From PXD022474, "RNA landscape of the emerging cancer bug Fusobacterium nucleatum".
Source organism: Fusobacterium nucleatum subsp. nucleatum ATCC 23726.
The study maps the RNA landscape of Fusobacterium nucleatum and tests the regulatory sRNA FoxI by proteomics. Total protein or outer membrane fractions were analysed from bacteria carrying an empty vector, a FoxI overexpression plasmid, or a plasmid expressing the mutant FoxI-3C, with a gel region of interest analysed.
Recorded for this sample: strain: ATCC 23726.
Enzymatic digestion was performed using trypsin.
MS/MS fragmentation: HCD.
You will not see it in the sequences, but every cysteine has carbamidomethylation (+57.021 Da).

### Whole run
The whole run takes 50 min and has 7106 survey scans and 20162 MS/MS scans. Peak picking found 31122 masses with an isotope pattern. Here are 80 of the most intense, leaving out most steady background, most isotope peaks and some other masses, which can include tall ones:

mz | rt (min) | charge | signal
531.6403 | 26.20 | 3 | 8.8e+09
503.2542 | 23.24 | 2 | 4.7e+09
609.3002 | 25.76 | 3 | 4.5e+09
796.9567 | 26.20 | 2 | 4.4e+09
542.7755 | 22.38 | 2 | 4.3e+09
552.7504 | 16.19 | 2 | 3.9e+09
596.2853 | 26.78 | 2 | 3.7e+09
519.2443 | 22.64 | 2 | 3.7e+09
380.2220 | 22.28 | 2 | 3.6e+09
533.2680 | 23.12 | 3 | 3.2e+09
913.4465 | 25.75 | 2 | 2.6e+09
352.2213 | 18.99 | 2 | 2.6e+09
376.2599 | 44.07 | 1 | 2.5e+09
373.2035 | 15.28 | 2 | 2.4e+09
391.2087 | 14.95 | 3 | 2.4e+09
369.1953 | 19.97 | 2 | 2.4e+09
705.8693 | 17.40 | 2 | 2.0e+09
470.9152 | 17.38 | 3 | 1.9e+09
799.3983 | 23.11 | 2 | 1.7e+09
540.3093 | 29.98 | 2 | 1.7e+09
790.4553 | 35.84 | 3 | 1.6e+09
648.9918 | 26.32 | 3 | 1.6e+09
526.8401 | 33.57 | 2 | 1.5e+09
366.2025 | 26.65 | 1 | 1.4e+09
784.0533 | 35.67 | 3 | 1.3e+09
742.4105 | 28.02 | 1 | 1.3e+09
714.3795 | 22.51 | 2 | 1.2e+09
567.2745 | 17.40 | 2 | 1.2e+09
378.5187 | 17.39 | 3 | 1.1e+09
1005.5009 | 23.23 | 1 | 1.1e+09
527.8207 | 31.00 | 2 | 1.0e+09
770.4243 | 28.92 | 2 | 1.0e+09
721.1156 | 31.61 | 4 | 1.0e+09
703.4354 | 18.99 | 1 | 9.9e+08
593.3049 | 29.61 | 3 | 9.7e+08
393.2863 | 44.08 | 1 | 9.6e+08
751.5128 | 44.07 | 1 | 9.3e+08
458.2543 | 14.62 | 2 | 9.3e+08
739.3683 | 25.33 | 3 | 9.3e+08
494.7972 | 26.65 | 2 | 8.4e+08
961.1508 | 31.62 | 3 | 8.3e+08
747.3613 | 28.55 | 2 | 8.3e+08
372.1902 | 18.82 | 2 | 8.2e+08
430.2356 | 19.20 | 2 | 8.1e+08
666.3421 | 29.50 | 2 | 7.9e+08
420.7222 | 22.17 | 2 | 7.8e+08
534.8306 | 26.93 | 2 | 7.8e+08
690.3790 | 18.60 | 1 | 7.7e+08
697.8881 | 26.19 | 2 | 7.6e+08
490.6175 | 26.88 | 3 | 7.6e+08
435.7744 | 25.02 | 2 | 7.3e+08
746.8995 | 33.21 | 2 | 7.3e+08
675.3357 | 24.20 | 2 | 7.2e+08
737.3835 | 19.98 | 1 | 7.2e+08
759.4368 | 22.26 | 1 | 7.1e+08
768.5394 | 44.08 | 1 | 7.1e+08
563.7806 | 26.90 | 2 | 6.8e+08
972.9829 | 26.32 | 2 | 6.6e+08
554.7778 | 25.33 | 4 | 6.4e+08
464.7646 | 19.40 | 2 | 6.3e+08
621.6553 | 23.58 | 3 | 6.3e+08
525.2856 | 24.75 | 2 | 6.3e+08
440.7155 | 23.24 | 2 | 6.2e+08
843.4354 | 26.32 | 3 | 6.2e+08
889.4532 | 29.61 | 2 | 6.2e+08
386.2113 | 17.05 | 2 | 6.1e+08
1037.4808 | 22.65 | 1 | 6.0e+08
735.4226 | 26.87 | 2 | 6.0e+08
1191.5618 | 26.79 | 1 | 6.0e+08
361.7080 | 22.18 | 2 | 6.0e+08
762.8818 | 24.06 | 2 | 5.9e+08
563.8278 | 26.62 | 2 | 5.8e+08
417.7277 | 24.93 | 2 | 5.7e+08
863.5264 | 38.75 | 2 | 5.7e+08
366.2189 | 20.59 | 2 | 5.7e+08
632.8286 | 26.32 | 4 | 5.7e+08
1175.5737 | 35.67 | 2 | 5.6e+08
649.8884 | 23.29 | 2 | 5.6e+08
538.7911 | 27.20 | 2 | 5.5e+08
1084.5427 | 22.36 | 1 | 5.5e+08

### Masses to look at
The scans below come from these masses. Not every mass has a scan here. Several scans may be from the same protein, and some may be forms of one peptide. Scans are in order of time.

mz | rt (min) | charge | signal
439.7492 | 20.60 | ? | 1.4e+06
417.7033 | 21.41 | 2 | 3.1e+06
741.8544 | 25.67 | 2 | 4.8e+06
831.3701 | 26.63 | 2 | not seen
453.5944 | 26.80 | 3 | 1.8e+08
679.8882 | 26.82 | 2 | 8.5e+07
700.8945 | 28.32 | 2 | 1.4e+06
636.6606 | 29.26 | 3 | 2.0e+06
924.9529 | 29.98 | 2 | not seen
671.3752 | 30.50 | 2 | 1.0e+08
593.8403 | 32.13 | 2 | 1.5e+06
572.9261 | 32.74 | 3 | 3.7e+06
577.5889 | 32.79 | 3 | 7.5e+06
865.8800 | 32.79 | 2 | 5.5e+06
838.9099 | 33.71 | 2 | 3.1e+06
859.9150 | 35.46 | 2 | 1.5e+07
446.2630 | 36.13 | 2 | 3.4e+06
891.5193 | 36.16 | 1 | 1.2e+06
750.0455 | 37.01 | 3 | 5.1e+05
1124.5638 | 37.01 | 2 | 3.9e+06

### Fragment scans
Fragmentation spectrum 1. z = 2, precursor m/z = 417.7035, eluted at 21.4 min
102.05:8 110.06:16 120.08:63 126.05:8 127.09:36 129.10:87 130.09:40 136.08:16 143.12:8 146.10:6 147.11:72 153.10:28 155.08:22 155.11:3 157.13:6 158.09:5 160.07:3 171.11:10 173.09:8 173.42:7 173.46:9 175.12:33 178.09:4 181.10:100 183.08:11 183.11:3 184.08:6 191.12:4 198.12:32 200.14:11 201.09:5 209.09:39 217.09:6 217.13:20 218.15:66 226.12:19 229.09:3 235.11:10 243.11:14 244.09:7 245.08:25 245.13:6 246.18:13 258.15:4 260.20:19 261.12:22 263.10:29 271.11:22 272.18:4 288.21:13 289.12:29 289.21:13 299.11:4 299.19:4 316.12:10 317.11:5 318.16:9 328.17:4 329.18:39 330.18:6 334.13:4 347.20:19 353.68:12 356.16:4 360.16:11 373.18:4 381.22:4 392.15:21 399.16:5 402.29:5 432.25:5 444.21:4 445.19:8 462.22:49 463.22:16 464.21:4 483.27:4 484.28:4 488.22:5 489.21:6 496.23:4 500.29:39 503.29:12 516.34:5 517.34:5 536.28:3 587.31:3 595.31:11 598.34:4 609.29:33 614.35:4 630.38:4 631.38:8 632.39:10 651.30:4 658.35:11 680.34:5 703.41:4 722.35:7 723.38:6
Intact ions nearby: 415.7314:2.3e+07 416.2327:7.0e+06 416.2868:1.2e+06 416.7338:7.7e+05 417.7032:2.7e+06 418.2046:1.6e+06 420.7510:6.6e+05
Sequence: (+26.02)-QAFDEAK
Confidence: 0.90
Protein: 2-hydroxyglutaryl-CoA dehydratase D-component (hgdB, D5RC19)
Ions assigned:
- 147.11: y1
- 218.15: y2
- 347.20: y3
- 462.22: y4
- 609.29: y5
- 155.08: b1
- 226.12: b2
- 373.18: b3
- 488.22: b4
- 129.10: y1-H2O
- 130.09: y1-NH3
- 200.14: y2-H2O
- 329.18: y3-H2O
- 444.21: y4-H2O
- 445.19: y4-NH3
- 209.09: b2-NH3
- 356.16: b3-NH3
- 127.09: a1
- 198.12: a2
- 392.15: int(FDE)
- 102.05: imm. E
- 120.08: imm. F

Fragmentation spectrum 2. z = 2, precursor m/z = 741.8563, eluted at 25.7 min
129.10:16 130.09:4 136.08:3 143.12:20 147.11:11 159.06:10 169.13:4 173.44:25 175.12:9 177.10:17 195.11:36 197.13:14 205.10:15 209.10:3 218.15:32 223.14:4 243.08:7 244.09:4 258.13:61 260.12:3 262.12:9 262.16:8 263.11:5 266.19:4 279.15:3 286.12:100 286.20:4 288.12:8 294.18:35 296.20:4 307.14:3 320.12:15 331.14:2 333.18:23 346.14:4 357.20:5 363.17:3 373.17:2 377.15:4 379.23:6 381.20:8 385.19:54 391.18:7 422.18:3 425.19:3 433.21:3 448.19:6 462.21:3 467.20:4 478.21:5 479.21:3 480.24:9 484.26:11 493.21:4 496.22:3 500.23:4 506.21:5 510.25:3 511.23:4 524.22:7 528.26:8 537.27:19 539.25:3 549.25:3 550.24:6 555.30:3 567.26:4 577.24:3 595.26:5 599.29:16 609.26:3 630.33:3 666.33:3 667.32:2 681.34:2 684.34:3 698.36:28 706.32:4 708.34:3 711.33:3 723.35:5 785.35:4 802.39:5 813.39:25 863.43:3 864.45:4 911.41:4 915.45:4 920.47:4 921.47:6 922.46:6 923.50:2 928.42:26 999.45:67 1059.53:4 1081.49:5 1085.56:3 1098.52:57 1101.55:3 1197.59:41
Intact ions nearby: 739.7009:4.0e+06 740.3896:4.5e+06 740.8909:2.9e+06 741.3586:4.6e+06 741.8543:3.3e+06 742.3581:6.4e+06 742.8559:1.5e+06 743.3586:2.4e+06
Sequence: (+26.02)-VCVVADDVAHESR
Confidence: 0.90
Protein: 2-hydroxyglutaryl-CoA dehydratase D-component (hgdB, D5RC19)
Ions assigned:
- 175.12: y1
- 262.16: y2
- 528.26: y4
- 599.29: y5
- 698.36: y6
- 813.39: y7
- 928.42: y8
- 999.45: y9
- 500.23: y9^2+
- 1098.52: y10
- 1197.59: y11
- 286.12: b2
- 385.19: b3
- 484.26: b4
- 555.30: b5
- 785.35: b7
- 510.25: y4-H2O
- 511.23: y4-NH3
- 681.34: y6-NH3
- 1081.49: y10-NH3
- 258.13: a2
- 357.20: a3

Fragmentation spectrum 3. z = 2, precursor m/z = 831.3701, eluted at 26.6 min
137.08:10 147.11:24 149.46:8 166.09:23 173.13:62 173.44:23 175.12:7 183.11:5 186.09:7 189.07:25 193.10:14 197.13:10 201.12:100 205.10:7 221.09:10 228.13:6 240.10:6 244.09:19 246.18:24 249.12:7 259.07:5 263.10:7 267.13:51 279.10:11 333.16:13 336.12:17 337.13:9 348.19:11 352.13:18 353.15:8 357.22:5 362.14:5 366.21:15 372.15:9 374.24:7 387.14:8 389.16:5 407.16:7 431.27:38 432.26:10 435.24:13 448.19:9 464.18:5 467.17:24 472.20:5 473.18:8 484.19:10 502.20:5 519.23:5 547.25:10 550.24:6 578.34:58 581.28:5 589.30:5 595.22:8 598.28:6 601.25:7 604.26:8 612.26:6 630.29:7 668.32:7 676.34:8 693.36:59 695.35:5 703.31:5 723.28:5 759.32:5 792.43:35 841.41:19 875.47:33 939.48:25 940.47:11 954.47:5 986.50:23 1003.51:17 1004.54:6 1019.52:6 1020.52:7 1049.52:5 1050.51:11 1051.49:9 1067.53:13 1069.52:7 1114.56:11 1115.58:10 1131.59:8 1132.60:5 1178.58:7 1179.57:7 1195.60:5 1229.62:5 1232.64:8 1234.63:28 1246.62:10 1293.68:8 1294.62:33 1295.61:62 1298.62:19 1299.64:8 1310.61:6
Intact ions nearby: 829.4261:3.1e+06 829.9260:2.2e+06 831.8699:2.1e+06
Sequence: MGYDQQM(+15.99)VDFGQVK
Confidence: 0.99
Protein: 2-hydroxyglutaryl-CoA dehydratase D-component (hgdB, D5RC19)
Ions assigned:
- 147.11: y1
- 246.18: y2
- 374.24: y3
- 431.27: y4
- 578.34: y5
- 693.36: y6
- 792.43: y7
- 939.48: y8
- 1067.53: y9
- 1195.60: y10
- 1310.61: y11
- 189.07: b2
- 352.13: b3
- 467.17: b4
- 595.22: b5
- 723.28: b6
- 357.22: y3-NH3
- 676.34: y6-NH3
- 875.47: y8-CH4SO
- 1049.52: y9-H2O
- 1050.51: y9-NH3
- 1131.59: y10-CH4SO
- 1178.58: y10-NH3
- 589.30: y10-H2O^2+
- 1246.62: y11-CH4SO
- 333.16: int(FGQ)
- 336.12: int(GYD)
- 362.14: int(M(+15.99)VD)
- 372.15: int(DQQ)
- 407.16: int(YDQ)
- 448.19: int(DFGQ)
- 464.18: int(GYDQ)

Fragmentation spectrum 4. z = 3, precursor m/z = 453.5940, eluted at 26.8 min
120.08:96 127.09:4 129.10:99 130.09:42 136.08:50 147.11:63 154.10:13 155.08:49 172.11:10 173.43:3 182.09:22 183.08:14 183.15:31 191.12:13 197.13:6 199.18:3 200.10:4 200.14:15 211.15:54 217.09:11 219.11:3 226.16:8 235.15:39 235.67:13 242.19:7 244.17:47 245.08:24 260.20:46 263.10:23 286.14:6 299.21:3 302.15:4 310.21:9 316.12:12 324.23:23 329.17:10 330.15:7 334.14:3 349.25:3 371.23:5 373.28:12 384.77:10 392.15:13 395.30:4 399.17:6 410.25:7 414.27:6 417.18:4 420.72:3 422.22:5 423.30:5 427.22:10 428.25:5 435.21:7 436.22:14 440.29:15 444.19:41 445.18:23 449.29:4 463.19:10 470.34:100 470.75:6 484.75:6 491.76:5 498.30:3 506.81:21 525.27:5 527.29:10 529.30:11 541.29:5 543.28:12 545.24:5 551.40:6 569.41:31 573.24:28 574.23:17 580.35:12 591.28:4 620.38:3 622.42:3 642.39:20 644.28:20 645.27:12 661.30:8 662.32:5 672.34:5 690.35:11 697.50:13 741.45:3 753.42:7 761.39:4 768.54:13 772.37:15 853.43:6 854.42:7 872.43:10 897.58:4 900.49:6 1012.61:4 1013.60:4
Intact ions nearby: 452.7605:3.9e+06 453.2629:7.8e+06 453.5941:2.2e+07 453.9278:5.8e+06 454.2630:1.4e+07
Sequence: QAFDEAKVPLIK
Confidence: 0.99
Protein: 2-hydroxyglutaryl-CoA dehydratase D-component (hgdB, D5RC19)
Ions assigned:
- 147.11: y1
- 260.20: y2
- 373.28: y3
- 470.34: y4
- 235.67: y4^2+
- 569.41: y5
- 697.50: y6
- 349.25: y6^2+
- 768.54: y7
- 384.77: y7^2+
- 897.58: y8
- 449.29: y8^2+
- 1012.61: y9
- 506.81: y9^2+
- 580.35: y10^2+
- 200.10: b2
- 129.10: y1-H2O
- 130.09: y1-NH3
- 242.19: y2-H2O
- 440.29: y8-H2O^2+
- 498.30: y9-NH3^2+
- 182.09: b2-H2O
- 183.08: b2-NH3
- 444.19: b4-H2O
- 573.24: b5-H2O
- 644.28: b6-H2O
- 772.37: b7-H2O
- 436.22: b8-H2O^2+
- 484.75: b9-H2O^2+
- 541.29: b10-H2O^2+
- 172.11: a2
- 183.15: int(PL-CO)
- 191.12: int(AF-CO)
- 197.13: int(VP)
- 200.14: int(AK)
- 211.15: int(PL)
- 219.11: int(AF)
- 245.08: int(DE)
- 263.10: int(FD)
- 299.21: int(AKV)
- 310.21: int(VPL)
- 316.12: int(DEA)
- 324.23: int(PLI)
- 334.14: int(AFD)
- 392.15: int(FDE)
- 423.30: int(VPLI)
- 463.19: int(AFDE)
- 120.08: imm. F

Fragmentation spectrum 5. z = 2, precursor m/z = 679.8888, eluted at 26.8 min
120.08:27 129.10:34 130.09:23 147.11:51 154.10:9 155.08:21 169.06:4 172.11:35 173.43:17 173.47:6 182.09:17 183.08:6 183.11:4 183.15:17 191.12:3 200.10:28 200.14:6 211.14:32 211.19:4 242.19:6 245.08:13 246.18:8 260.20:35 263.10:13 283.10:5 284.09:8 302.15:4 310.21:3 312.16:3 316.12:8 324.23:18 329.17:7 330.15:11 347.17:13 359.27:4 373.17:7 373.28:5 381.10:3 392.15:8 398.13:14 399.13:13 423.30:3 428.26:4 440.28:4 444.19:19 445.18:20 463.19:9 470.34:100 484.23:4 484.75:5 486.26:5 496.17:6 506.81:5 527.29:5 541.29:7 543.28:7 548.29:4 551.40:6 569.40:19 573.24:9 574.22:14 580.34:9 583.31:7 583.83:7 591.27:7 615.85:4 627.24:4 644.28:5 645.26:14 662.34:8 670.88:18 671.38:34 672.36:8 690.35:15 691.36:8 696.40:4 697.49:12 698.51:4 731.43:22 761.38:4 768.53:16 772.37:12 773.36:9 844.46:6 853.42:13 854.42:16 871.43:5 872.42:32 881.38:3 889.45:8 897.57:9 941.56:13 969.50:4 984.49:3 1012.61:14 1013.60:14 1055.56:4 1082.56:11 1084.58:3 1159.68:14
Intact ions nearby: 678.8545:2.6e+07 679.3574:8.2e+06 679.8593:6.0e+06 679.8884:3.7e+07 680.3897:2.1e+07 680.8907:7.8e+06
Same neutral mass as scan 4, at another charge and at about the same time. The peaks in common include scan 4's y4, y5, y6, y7, y8, y9, y9^2+ and y10^2+.
Sequence: QAFDEAKVPLIK
Confidence: 0.99
Protein: 2-hydroxyglutaryl-CoA dehydratase D-component (hgdB, D5RC19)
Ions assigned:
- 147.11: y1
- 260.20: y2
- 373.28: y3
- 470.34: y4
- 569.40: y5
- 697.49: y6
- 768.53: y7
- 897.57: y8
- 1012.61: y9
- 506.81: y9^2+
- 1159.68: y10
- 580.34: y10^2+
- 615.85: y11^2+
- 200.10: b2
- 347.17: b3
- 889.45: b8
- 129.10: y1-H2O
- 130.09: y1-NH3
- 242.19: y2-H2O
- 440.28: y8-H2O^2+
- 182.09: b2-H2O
- 183.08: b2-NH3
- 330.15: b3-NH3
- 444.19: b4-H2O
- 445.18: b4-NH3
- 573.24: b5-H2O
- 574.22: b5-NH3
- 644.28: b6-H2O
- 645.26: b6-NH3
- 772.37: b7-H2O
- 773.36: b7-NH3
- 871.43: b8-H2O
- 872.42: b8-NH3
- 484.75: b9-H2O^2+
- 1082.56: b10-NH3
- 541.29: b10-H2O^2+
- 172.11: a2
- 670.88: precursor-H2O^2+
- 671.38: precursor-NH3^2+
- 183.15: int(PL-CO)
- 200.14: int(AK)
- 211.14: int(PL)
- 245.08: int(DE)
- 263.10: int(FD)
- 310.21: int(VPL)
- 324.23: int(PLI)
- 392.15: int(FDE)
- 463.19: int(AFDE)
- 120.08: imm. F

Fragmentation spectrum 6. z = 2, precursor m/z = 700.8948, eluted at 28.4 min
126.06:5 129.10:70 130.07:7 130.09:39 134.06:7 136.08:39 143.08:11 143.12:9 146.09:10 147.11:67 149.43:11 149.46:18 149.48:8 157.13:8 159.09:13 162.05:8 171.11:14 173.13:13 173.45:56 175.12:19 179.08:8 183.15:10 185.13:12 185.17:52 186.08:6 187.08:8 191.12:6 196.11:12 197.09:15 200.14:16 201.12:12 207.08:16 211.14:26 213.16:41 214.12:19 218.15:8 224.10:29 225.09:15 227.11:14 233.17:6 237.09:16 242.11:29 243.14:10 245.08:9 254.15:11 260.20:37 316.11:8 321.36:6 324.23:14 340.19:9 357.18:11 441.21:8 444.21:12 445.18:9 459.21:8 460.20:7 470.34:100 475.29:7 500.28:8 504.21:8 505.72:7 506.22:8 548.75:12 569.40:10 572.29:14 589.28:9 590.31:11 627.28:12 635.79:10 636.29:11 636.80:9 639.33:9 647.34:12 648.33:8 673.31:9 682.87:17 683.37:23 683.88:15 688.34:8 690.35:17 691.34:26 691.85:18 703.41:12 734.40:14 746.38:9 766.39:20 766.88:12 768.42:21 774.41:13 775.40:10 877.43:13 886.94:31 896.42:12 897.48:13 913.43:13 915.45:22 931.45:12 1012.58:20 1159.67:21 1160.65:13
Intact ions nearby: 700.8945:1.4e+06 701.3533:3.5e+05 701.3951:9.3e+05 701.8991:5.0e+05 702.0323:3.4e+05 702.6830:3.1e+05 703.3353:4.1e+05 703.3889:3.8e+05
Relative to scan 5, this peptide measures about 42.01 Da heavier. Shared peaks include scan 5's y1, y2, y4, y5 and y10. Shifted by that mass: that scan's b2 to 242.11, b8 to 931.45.
Sequence: (+42.01)-QAFDEAKVPLIK
Confidence: 0.80
Not ruled out: anything else (prob. 0.20)
Protein: 2-hydroxyglutaryl-CoA dehydratase D-component (hgdB, D5RC19), if the peptide is right
Ions assigned:
- 147.11: y1
- 260.20: y2
- 470.34: y4
- 569.40: y5
- 1159.67: y10
- 242.11: b2
- 504.21: b4
- 931.45: b8
- 129.10: y1-H2O
- 130.09: y1-NH3
- 224.10: b2-H2O
- 225.09: b2-NH3
- 913.43: b8-H2O
- 143.08: a1
- 214.12: a2
- 316.11: int(DEA)
- 324.23: int(PLI)
- 444.21: int(DEAK)

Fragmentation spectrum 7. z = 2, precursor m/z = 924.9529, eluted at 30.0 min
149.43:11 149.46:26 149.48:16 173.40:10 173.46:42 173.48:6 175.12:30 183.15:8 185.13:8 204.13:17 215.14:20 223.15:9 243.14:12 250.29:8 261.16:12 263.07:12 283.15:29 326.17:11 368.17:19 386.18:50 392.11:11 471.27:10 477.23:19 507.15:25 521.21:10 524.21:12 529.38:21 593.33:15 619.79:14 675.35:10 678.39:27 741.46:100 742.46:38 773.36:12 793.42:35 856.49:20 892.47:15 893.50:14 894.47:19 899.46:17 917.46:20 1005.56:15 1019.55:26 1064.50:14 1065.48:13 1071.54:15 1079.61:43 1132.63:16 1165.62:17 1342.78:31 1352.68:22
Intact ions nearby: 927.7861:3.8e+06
Sequence: M(+15.99)DEDPLLYDPDIIKR
Confidence: 0.99
Protein: 2-hydroxyglutaryl-CoA dehydratase D-component (hgdB, D5RC19)
Ions assigned:
- 175.12: y1
- 529.38: y4
- 741.46: y6
- 856.49: y7
- 1019.55: y8
- 1132.63: y9
- 1342.78: y11
- 263.07: b2
- 392.11: b3
- 507.15: b4
- 326.17: int(DPL)

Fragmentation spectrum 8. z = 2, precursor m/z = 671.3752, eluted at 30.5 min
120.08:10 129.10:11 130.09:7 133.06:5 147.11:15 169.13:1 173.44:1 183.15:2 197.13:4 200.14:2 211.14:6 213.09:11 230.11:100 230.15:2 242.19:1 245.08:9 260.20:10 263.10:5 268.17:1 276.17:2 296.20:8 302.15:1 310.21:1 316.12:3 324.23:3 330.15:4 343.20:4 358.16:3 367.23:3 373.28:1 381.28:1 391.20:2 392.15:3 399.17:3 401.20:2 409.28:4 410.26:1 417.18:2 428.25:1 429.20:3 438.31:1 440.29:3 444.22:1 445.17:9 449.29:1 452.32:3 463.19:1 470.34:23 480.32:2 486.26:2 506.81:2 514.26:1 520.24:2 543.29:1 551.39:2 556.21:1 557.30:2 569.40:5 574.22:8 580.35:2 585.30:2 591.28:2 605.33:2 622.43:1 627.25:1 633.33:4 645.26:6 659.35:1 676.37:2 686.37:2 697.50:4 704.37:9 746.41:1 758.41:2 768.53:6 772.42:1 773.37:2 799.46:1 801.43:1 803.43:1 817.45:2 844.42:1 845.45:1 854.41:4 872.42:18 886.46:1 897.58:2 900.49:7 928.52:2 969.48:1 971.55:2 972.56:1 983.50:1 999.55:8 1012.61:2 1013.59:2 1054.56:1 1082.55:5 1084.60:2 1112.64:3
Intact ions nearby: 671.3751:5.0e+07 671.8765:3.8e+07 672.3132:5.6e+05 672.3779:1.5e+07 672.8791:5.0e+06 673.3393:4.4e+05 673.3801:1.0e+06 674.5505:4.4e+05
Relative to scan 4, the neutral mass is about 17.02 Da lighter. The peaks in common include that scan's y5, y6, y7, y8, y8^2+, y9, y9^2+ and y10^2+.
Sequence: (-17.03)-QAFDEAKVPLIK
Confidence: 0.99
Protein: 2-hydroxyglutaryl-CoA dehydratase D-component (hgdB, D5RC19)
Ions assigned:
- 147.11: y1
- 260.20: y2
- 373.28: y3
- 470.34: y4
- 569.40: y5
- 697.50: y6
- 768.53: y7
- 897.58: y8
- 449.29: y8^2+
- 1012.61: y9
- 506.81: y9^2+
- 580.35: y10^2+
- 330.15: b3
- 445.17: b4
- 574.22: b5
- 645.26: b6
- 872.42: b8
- 969.48: b9
- 1082.55: b10
- 129.10: y1-H2O
- 130.09: y1-NH3
- 242.19: y2-H2O
- 452.32: y4-H2O
- 440.29: y8-H2O^2+
- 556.21: b5-H2O
- 627.25: b6-H2O
- 854.41: b8-H2O
- 302.15: a3
- 417.18: a4
- 844.42: a8
- 1054.56: a10
- 310.21: int(VPL)
- 316.12: int(DEA)
- 324.23: int(PLI)
- 392.15: int(FDE)
- 428.25: int(EAKV)
- 438.31: int(KVPL)
- 463.19: int(AFDE)
- 120.08: imm. F

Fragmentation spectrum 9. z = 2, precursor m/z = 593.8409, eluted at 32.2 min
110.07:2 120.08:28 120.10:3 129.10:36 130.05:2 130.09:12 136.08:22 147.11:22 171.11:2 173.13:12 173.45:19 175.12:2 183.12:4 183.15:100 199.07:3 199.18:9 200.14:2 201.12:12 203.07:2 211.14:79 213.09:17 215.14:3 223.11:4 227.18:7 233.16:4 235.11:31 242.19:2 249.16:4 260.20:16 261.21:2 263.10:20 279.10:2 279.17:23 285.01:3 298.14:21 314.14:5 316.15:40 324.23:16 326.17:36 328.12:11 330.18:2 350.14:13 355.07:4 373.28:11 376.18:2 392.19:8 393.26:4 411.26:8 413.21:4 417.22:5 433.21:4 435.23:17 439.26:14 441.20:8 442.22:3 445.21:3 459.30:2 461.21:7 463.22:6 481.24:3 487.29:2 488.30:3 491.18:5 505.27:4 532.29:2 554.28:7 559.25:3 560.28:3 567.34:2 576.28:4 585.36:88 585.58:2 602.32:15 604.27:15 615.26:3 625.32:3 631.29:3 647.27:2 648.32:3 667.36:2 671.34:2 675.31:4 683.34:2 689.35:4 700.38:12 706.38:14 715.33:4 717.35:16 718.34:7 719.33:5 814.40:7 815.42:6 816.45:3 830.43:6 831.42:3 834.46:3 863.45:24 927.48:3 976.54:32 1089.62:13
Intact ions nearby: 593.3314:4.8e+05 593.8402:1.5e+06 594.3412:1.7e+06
Sequence: PLLYDPDIIK
Confidence: 0.99
Protein: 2-hydroxyglutaryl-CoA dehydratase D-component (hgdB, D5RC19)
Ions assigned:
- 147.11: y1
- 260.20: y2
- 373.28: y3
- 488.30: y4
- 585.36: y5
- 700.38: y6
- 863.45: y7
- 976.54: y8
- 1089.62: y9
- 211.14: b2
- 324.23: b3
- 487.29: b4
- 602.32: b5
- 814.40: b7
- 927.48: b8
- 129.10: y1-H2O
- 130.09: y1-NH3
- 242.19: y2-H2O
- 183.15: a2
- 459.30: a4
- 199.18: int(LL-CO)
- 213.09: int(DP)
- 227.18: int(LL)
- 326.17: int(PDI)
- 328.12: int(DPD)
- 392.19: int(LYD)
- 439.26: int(PDII)
- 441.20: int(DPDI)
- 491.18: int(YDPD)
- 505.27: int(LLYD)
- 136.08: imm. Y

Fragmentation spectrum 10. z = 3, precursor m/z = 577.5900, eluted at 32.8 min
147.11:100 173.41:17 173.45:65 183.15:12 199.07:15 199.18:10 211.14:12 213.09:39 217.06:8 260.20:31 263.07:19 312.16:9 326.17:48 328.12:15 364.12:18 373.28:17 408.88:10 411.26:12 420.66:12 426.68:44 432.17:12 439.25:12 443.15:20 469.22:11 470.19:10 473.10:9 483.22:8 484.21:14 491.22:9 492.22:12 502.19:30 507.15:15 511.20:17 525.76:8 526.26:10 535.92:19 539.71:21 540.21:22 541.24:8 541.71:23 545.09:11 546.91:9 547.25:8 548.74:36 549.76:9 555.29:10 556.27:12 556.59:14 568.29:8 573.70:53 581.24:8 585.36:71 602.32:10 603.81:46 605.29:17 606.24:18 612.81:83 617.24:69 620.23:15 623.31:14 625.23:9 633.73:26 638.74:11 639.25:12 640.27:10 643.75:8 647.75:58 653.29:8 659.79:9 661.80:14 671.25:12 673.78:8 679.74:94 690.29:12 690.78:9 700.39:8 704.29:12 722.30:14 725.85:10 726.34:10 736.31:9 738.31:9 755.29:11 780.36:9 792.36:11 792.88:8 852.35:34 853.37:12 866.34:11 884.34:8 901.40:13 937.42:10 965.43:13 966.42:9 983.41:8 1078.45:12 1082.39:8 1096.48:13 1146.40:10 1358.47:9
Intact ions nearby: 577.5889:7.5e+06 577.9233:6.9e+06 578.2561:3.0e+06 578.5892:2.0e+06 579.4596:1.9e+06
Against scan 7, the neutral mass is about 118.14 Da lighter. Shared peaks include that scan's b2 and b4. Shifted by that mass: scan 7's y6 to 623.31 (y5 here), y8 to 901.40 (y7 here).
Sequence: M(+15.99)DEDPLLYDPDIIK with a calcium ion in place of two protons (+37.947 Da); the site is not settled
Confidence: 0.90
Protein: 2-hydroxyglutaryl-CoA dehydratase D-component (hgdB, D5RC19)
Ions assigned:
- 147.11: y1
- 260.20: y2
- 373.28: y3
- 526.26: y4
- 623.31: y5
- 312.16: y5^2+
- 901.40: y7
- 612.81: y10^2+
- 792.36: y13^2+
- 263.07: b2
- 507.15: b4
- 1358.47: b11
- 605.29: y5-H2O
- 555.29: y9-H2O^2+
- 603.81: y10-H2O^2+
- 661.80: y11-NH3^2+
- 725.85: y12-H2O^2+
- 726.34: y12-NH3^2+
- 199.07: b2-CH4SO
- 328.12: b3-CH4SO
- 364.12: a3
- 326.17: int(DPL)
- 439.25: int(DPLL)
- 602.32: int(PLLYD)

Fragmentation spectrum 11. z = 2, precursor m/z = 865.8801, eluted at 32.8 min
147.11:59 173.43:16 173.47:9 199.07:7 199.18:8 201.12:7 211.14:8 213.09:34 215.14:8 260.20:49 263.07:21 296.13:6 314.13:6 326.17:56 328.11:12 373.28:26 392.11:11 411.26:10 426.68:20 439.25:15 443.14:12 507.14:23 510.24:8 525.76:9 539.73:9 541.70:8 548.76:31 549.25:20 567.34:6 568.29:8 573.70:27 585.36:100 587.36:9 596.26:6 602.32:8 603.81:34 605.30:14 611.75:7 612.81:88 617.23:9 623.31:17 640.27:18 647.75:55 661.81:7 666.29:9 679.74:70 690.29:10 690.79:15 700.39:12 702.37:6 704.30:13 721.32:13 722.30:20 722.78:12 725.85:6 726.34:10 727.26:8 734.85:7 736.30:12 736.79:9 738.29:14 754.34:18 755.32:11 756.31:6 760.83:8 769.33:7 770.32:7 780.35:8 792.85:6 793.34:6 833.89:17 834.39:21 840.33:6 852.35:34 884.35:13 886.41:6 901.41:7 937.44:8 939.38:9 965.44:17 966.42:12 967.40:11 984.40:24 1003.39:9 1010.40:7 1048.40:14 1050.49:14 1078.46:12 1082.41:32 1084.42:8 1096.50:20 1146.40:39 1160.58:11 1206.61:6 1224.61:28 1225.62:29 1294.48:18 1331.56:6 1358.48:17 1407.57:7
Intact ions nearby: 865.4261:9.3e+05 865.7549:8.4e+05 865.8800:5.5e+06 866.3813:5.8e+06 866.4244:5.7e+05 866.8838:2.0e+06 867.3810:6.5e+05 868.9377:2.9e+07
Same neutral mass as scan 10, at another charge and at about the same time. A modification may sit on another residue here, which would move the fragments between the two sites. The peaks in common include scan 10's b2, b4, b11, y1, y2, y3, y7 and y10^2+.
Sequence: M(+15.99)DEDPLLYDPDIIK and a calcium ion in place of two protons (+37.947 Da), position not fixed by the fragments
Confidence: 0.90
Protein: 2-hydroxyglutaryl-CoA dehydratase D-component (hgdB, D5RC19)
Ions assigned:
- 147.11: y1
- 260.20: y2
- 373.28: y3
- 585.36: y5
- 901.41: y7
- 1224.61: y10
- 612.81: y10^2+
- 734.85: y12^2+
- 263.07: b2
- 392.11: b3
- 507.14: b4
- 1146.40: b9
- 1358.48: b11
- 1206.61: y10-H2O
- 603.81: y10-H2O^2+
- 661.81: y11-NH3^2+
- 725.85: y12-H2O^2+
- 726.34: y12-NH3^2+
- 199.07: b2-CH4SO
- 328.11: b3-CH4SO
- 443.14: b4-CH4SO
- 1082.41: b9-CH4SO
- 1294.48: b11-CH4SO
- 1407.57: b12-CH4SO
- 833.89: precursor-CH4SO^2+
- 326.17: int(DPL)
- 439.25: int(DPLL)
- 640.27: int(PLLYD(+37.95))
- 834.39: precursor-CH4SO^2+ isotope
- 1225.62: y10 isotope

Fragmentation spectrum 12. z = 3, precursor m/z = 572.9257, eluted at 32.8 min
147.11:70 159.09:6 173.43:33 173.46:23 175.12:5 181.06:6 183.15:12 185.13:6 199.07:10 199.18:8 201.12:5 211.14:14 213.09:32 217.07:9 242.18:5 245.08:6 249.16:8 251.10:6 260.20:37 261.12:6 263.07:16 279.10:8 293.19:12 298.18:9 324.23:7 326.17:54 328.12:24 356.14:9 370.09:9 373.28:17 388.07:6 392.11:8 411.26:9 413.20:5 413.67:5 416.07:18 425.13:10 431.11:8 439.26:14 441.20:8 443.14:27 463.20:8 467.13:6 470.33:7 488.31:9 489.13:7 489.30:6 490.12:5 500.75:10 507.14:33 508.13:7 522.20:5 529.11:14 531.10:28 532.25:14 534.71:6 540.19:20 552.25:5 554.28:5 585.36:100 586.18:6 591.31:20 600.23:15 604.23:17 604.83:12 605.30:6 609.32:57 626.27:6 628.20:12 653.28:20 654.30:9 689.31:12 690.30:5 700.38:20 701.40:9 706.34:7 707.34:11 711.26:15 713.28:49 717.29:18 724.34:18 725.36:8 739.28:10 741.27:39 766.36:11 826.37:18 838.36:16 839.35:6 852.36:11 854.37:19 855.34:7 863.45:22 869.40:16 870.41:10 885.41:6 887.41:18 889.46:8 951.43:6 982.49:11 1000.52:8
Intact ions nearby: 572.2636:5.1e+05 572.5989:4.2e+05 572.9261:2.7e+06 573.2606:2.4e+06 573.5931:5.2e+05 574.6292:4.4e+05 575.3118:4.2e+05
Relative to scan 11, this peptide measures about 13.99 Da lighter. The peaks in common include that scan's b2, b3, b4, y1, y2, y3 and y5. Shifted by that mass: scan 11's y7 to 887.41.
Sequence: M(+15.99)DEDPLLYDPDIIK plus an aluminium ion in place of three protons (+23.958 Da), site not determined
Confidence: 0.90
Protein: 2-hydroxyglutaryl-CoA dehydratase D-component (hgdB, D5RC19)
Ions assigned:
- 147.11: y1
- 260.20: y2
- 373.28: y3
- 488.31: y4
- 585.36: y5
- 293.19: y5^2+
- 724.34: y6
- 887.41: y7
- 500.75: y8^2+
- 263.07: b2
- 392.11: b3
- 507.14: b4
- 717.29: b6
- 706.34: y6-H2O
- 707.34: y6-NH3
- 869.40: y7-H2O
- 982.49: y8-H2O
- 199.07: b2-CH4SO
- 328.12: b3-CH4SO
- 443.14: b4-CH4SO
- 489.13: b4-H2O
- 540.19: b5-CH4SO
- 586.18: b5-H2O
- 653.28: b6-CH4SO
- 324.23: int(PLL)
- 326.17: int(DPL)
- 439.26: int(DPLL)

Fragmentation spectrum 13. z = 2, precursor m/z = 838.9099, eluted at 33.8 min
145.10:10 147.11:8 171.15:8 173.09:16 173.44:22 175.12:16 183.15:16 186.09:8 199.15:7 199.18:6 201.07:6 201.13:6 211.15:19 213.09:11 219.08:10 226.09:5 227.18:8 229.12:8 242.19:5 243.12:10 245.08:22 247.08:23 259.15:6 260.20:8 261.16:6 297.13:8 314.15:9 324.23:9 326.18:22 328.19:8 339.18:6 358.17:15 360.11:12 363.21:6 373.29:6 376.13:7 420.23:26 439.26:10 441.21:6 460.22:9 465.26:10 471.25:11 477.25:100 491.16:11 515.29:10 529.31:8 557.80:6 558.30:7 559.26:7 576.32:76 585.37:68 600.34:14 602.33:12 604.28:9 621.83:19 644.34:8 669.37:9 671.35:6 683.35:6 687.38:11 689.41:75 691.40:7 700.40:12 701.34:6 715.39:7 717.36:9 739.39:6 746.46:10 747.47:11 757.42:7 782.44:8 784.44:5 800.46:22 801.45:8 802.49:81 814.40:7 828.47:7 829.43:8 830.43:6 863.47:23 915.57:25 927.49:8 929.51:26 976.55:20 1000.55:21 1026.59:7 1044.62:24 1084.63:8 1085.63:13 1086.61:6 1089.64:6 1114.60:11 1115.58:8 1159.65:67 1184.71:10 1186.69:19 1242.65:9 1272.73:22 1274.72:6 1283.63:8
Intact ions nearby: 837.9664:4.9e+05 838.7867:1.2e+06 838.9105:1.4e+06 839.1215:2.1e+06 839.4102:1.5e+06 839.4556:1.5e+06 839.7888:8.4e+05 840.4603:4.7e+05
Against scan 9, the neutral mass is about 490.14 Da heavier. The peaks in common include that scan's y1, y2, y3, y5, y6, y7, y8 and y9.
Sequence: MDEDPLLYDPDIIK
Confidence: 0.90
Protein: 2-hydroxyglutaryl-CoA dehydratase D-component (hgdB, D5RC19)
Ions assigned:
- 147.11: y1
- 260.20: y2
- 373.29: y3
- 585.37: y5
- 700.40: y6
- 863.47: y7
- 976.55: y8
- 1089.64: y9
- 1186.69: y10
- 247.08: b2
- 376.13: b3
- 242.19: y2-H2O
- 219.08: a2
Probable co-eluting peptide: TALKDASLEANQIDEILLVGGSTR, charge 3, m/z 838.79; its peaks: b2 173.09, y1 175.12, y3 363.21, y4 420.23, y5 477.25, b5 529.31, y6 576.32, b6 600.34, b7 687.38, y7 689.41, y8 802.49, y9 915.57, b9 929.51, b10 1000.55, y10 1044.62, b11 1114.60, y11 1159.65, b12 1242.65, y12 1272.73

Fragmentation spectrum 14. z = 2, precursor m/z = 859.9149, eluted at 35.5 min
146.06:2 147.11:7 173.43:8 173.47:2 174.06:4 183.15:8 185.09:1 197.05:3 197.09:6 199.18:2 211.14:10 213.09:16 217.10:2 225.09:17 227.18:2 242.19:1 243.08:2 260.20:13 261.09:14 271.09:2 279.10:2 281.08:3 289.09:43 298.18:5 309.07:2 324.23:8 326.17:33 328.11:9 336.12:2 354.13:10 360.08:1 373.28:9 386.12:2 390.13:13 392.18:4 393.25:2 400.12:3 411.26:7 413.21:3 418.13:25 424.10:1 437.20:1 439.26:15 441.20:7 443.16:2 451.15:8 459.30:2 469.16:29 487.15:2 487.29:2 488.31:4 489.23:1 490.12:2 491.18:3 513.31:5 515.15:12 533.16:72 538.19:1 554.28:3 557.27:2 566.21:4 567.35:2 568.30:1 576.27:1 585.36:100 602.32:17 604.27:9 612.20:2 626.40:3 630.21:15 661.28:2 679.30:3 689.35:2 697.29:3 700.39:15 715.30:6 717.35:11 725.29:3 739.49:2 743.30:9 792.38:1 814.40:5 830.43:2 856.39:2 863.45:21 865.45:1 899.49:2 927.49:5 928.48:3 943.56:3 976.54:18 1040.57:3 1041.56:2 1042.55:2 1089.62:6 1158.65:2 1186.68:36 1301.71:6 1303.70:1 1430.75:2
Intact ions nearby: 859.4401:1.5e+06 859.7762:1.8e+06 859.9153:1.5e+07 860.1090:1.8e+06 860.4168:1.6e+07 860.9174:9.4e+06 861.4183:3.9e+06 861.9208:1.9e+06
Relative to scan 12, this peptide measures about 2.06 Da heavier. The peaks in common include scan 12's y1, y2, y3, y4 and y5.
Sequence: (+26.02)-M(+15.99)DEDPLLYDPDIIK
Confidence: 0.90
Protein: 2-hydroxyglutaryl-CoA dehydratase D-component (hgdB, D5RC19)
Ions assigned:
- 147.11: y1
- 260.20: y2
- 373.28: y3
- 488.31: y4
- 585.36: y5
- 700.39: y6
- 863.45: y7
- 976.54: y8
- 1089.62: y9
- 1186.68: y10
- 1301.71: y11
- 1430.75: y12
- 174.06: b1
- 289.09: b2
- 418.13: b3
- 533.16: b4
- 630.21: b5
- 743.30: b6
- 242.19: y2-H2O
- 567.35: y5-H2O
- 225.09: b2-CH4SO
- 354.13: b3-CH4SO
- 400.12: b3-H2O
- 469.16: b4-CH4SO
- 515.15: b4-H2O
- 566.21: b5-CH4SO
- 612.20: b5-H2O
- 679.30: b6-CH4SO
- 725.29: b6-H2O
- 792.38: b7-CH4SO
- 146.06: a1
- 261.09: a2
- 390.13: a3
- 715.30: a6
- 183.15: int(PL-CO)
- 185.09: int(DP-CO)
- 199.18: int(LL-CO)
- 211.14: int(PL)
- 213.09: int(DP)
- 227.18: int(LL)
- 279.10: int(YD)
- 324.23: int(PLL)
- 326.17: int(DPL)
- 328.11: int(DPD)
- 392.18: int(LYD)
- 439.26: int(DPLL)
- 441.20: int(DPDI)
- 487.29: int(PLLY)
- 489.23: int(LYDP)
- 491.18: int(YDPD)
- 602.32: int(PLLYD)

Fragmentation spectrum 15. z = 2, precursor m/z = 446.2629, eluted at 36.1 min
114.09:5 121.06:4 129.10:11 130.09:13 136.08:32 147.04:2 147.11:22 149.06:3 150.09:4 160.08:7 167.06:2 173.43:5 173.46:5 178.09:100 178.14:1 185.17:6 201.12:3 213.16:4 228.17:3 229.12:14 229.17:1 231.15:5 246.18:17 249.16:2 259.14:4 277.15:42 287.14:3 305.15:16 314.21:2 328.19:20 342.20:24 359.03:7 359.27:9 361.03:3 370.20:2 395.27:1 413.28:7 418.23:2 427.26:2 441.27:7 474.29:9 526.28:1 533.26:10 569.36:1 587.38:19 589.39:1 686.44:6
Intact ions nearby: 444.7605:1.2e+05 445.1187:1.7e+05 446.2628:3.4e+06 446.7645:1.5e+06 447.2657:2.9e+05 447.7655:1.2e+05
Sequence: (+42.01)-YVLDLVK
Confidence: 0.85
Not ruled out: anything else (prob. 0.15)
Protein: 2-hydroxyglutaryl-CoA dehydratase D-component (hgdB, D5RC19)
Ions assigned:
- 147.11: y1
- 246.18: y2
- 359.27: y3
- 474.29: y4
- 587.38: y5
- 686.44: y6
- 305.15: b2
- 418.23: b3
- 533.26: b4
- 129.10: y1-H2O
- 130.09: y1-NH3
- 228.17: y2-H2O
- 287.14: b2-H2O
- 178.09: a1
- 277.15: a2
- 185.17: int(VL-CO)
- 201.12: int(LD-CO)
- 213.16: int(VL)
- 229.12: int(LD)
- 328.19: int(VLD)
- 342.20: int(LDL)
- 441.27: int(VLDL)
- 136.08: imm. Y

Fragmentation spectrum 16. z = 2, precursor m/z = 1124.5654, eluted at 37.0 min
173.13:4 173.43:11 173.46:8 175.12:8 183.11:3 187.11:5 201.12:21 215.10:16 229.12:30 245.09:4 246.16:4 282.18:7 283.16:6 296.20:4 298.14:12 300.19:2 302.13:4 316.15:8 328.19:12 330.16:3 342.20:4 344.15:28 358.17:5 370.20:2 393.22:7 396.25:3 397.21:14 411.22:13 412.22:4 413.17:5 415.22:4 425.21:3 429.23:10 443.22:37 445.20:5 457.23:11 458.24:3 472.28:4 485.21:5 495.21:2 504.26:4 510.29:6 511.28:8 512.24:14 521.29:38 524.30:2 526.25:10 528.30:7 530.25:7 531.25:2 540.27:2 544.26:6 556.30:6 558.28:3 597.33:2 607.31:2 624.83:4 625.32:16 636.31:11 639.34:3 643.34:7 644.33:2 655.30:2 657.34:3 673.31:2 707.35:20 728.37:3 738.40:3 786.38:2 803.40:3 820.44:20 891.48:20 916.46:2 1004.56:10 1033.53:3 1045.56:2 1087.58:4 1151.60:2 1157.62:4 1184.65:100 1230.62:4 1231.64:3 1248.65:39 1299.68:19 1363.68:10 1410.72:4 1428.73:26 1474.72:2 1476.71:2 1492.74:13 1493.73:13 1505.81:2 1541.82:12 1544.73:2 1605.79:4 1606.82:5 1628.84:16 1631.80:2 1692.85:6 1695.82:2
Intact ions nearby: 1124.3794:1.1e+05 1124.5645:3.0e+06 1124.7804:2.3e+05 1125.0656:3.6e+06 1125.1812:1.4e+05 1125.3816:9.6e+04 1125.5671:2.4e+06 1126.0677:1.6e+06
Sequence: VDIDLSIEDPM(+15.99)LALADQFAR
Confidence: 0.99
Protein: 2-hydroxyglutaryl-CoA dehydratase D-component (hgdB, D5RC19)
Ions assigned:
- 175.12: y1
- 246.16: y2
- 393.22: y3
- 521.29: y4
- 636.31: y5
- 707.35: y6
- 820.44: y7
- 891.48: y8
- 1004.56: y9
- 1151.60: y10
- 1248.65: y11
- 624.83: y11^2+
- 1363.68: y12
- 1492.74: y13
- 1605.79: y14
- 803.40: y14^2+
- 1692.85: y15
- 215.10: b2
- 328.19: b3
- 443.22: b4
- 556.30: b5
- 643.34: b6
- 504.26: y4-NH3
- 1184.65: y11-CH4SO
- 1230.62: y11-H2O
- 1299.68: y12-CH4SO
- 1474.72: y13-H2O
- 1628.84: y15-CH4SO
- 425.21: b4-H2O
- 625.32: b6-H2O
- 738.40: b7-H2O
- 187.11: a2
- 300.19: a3
- 415.22: a4
- 298.14: int(DLS-H2O)
- 316.15: int(DLS)
- 342.20: int(IDL)
- 344.15: int(DID)
- 457.23: int(DIDL)
- 1493.73: y13 isotope

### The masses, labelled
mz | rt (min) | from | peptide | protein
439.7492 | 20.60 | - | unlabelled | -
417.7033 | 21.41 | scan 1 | (+26.02)-QAFDEAK | hgdB
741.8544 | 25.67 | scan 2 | (+26.02)-VCVVADDVAHESR | hgdB
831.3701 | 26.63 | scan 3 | MGYDQQM(+15.99)VDFGQVK | hgdB
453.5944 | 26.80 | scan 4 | QAFDEAKVPLIK | hgdB
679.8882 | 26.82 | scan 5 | QAFDEAKVPLIK | hgdB
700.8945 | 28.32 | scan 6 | (+42.01)-QAFDEAKVPLIK (uncertain) | hgdB, if the peptide is right
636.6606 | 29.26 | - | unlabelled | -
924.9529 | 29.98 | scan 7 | M(+15.99)DEDPLLYDPDIIKR | hgdB
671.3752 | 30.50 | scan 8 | (-17.03)-QAFDEAKVPLIK | hgdB
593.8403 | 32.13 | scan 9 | PLLYDPDIIK | hgdB
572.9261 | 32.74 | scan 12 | M(+15.99)DEDPLLYDPDIIK and an aluminium ion in place of three protons (+23.958 Da), position not fixed by the fragments | hgdB
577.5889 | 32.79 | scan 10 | M(+15.99)DEDPLLYDPDIIK, carrying a calcium ion in place of two protons (+37.947 Da) at an undetermined site | hgdB
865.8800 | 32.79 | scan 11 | M(+15.99)DEDPLLYDPDIIK + a calcium ion in place of two protons (+37.947 Da) (site open) | hgdB
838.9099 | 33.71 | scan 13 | MDEDPLLYDPDIIK | hgdB
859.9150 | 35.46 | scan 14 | (+26.02)-M(+15.99)DEDPLLYDPDIIK | hgdB
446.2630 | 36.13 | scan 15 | (+42.01)-YVLDLVK | hgdB
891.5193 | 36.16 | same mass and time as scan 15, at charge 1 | (+42.01)-YVLDLVK | hgdB
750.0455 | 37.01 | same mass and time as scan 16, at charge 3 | VDIDLSIEDPM(+15.99)LALADQFAR | hgdB
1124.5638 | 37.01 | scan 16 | VDIDLSIEDPM(+15.99)LALADQFAR | hgdB

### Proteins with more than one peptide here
- Scans 1, 2, 3, 4, 5, 7, 8, 9, 10, 11, 12, 13, 14, 15 and 16: 9 peptides of 2-hydroxyglutaryl-CoA dehydratase D-component (hgdB, D5RC19). These scans cover residues 256-268, 272-306, 309-315 and 342-367 of its 382 residues. Scan 6 may belong here too.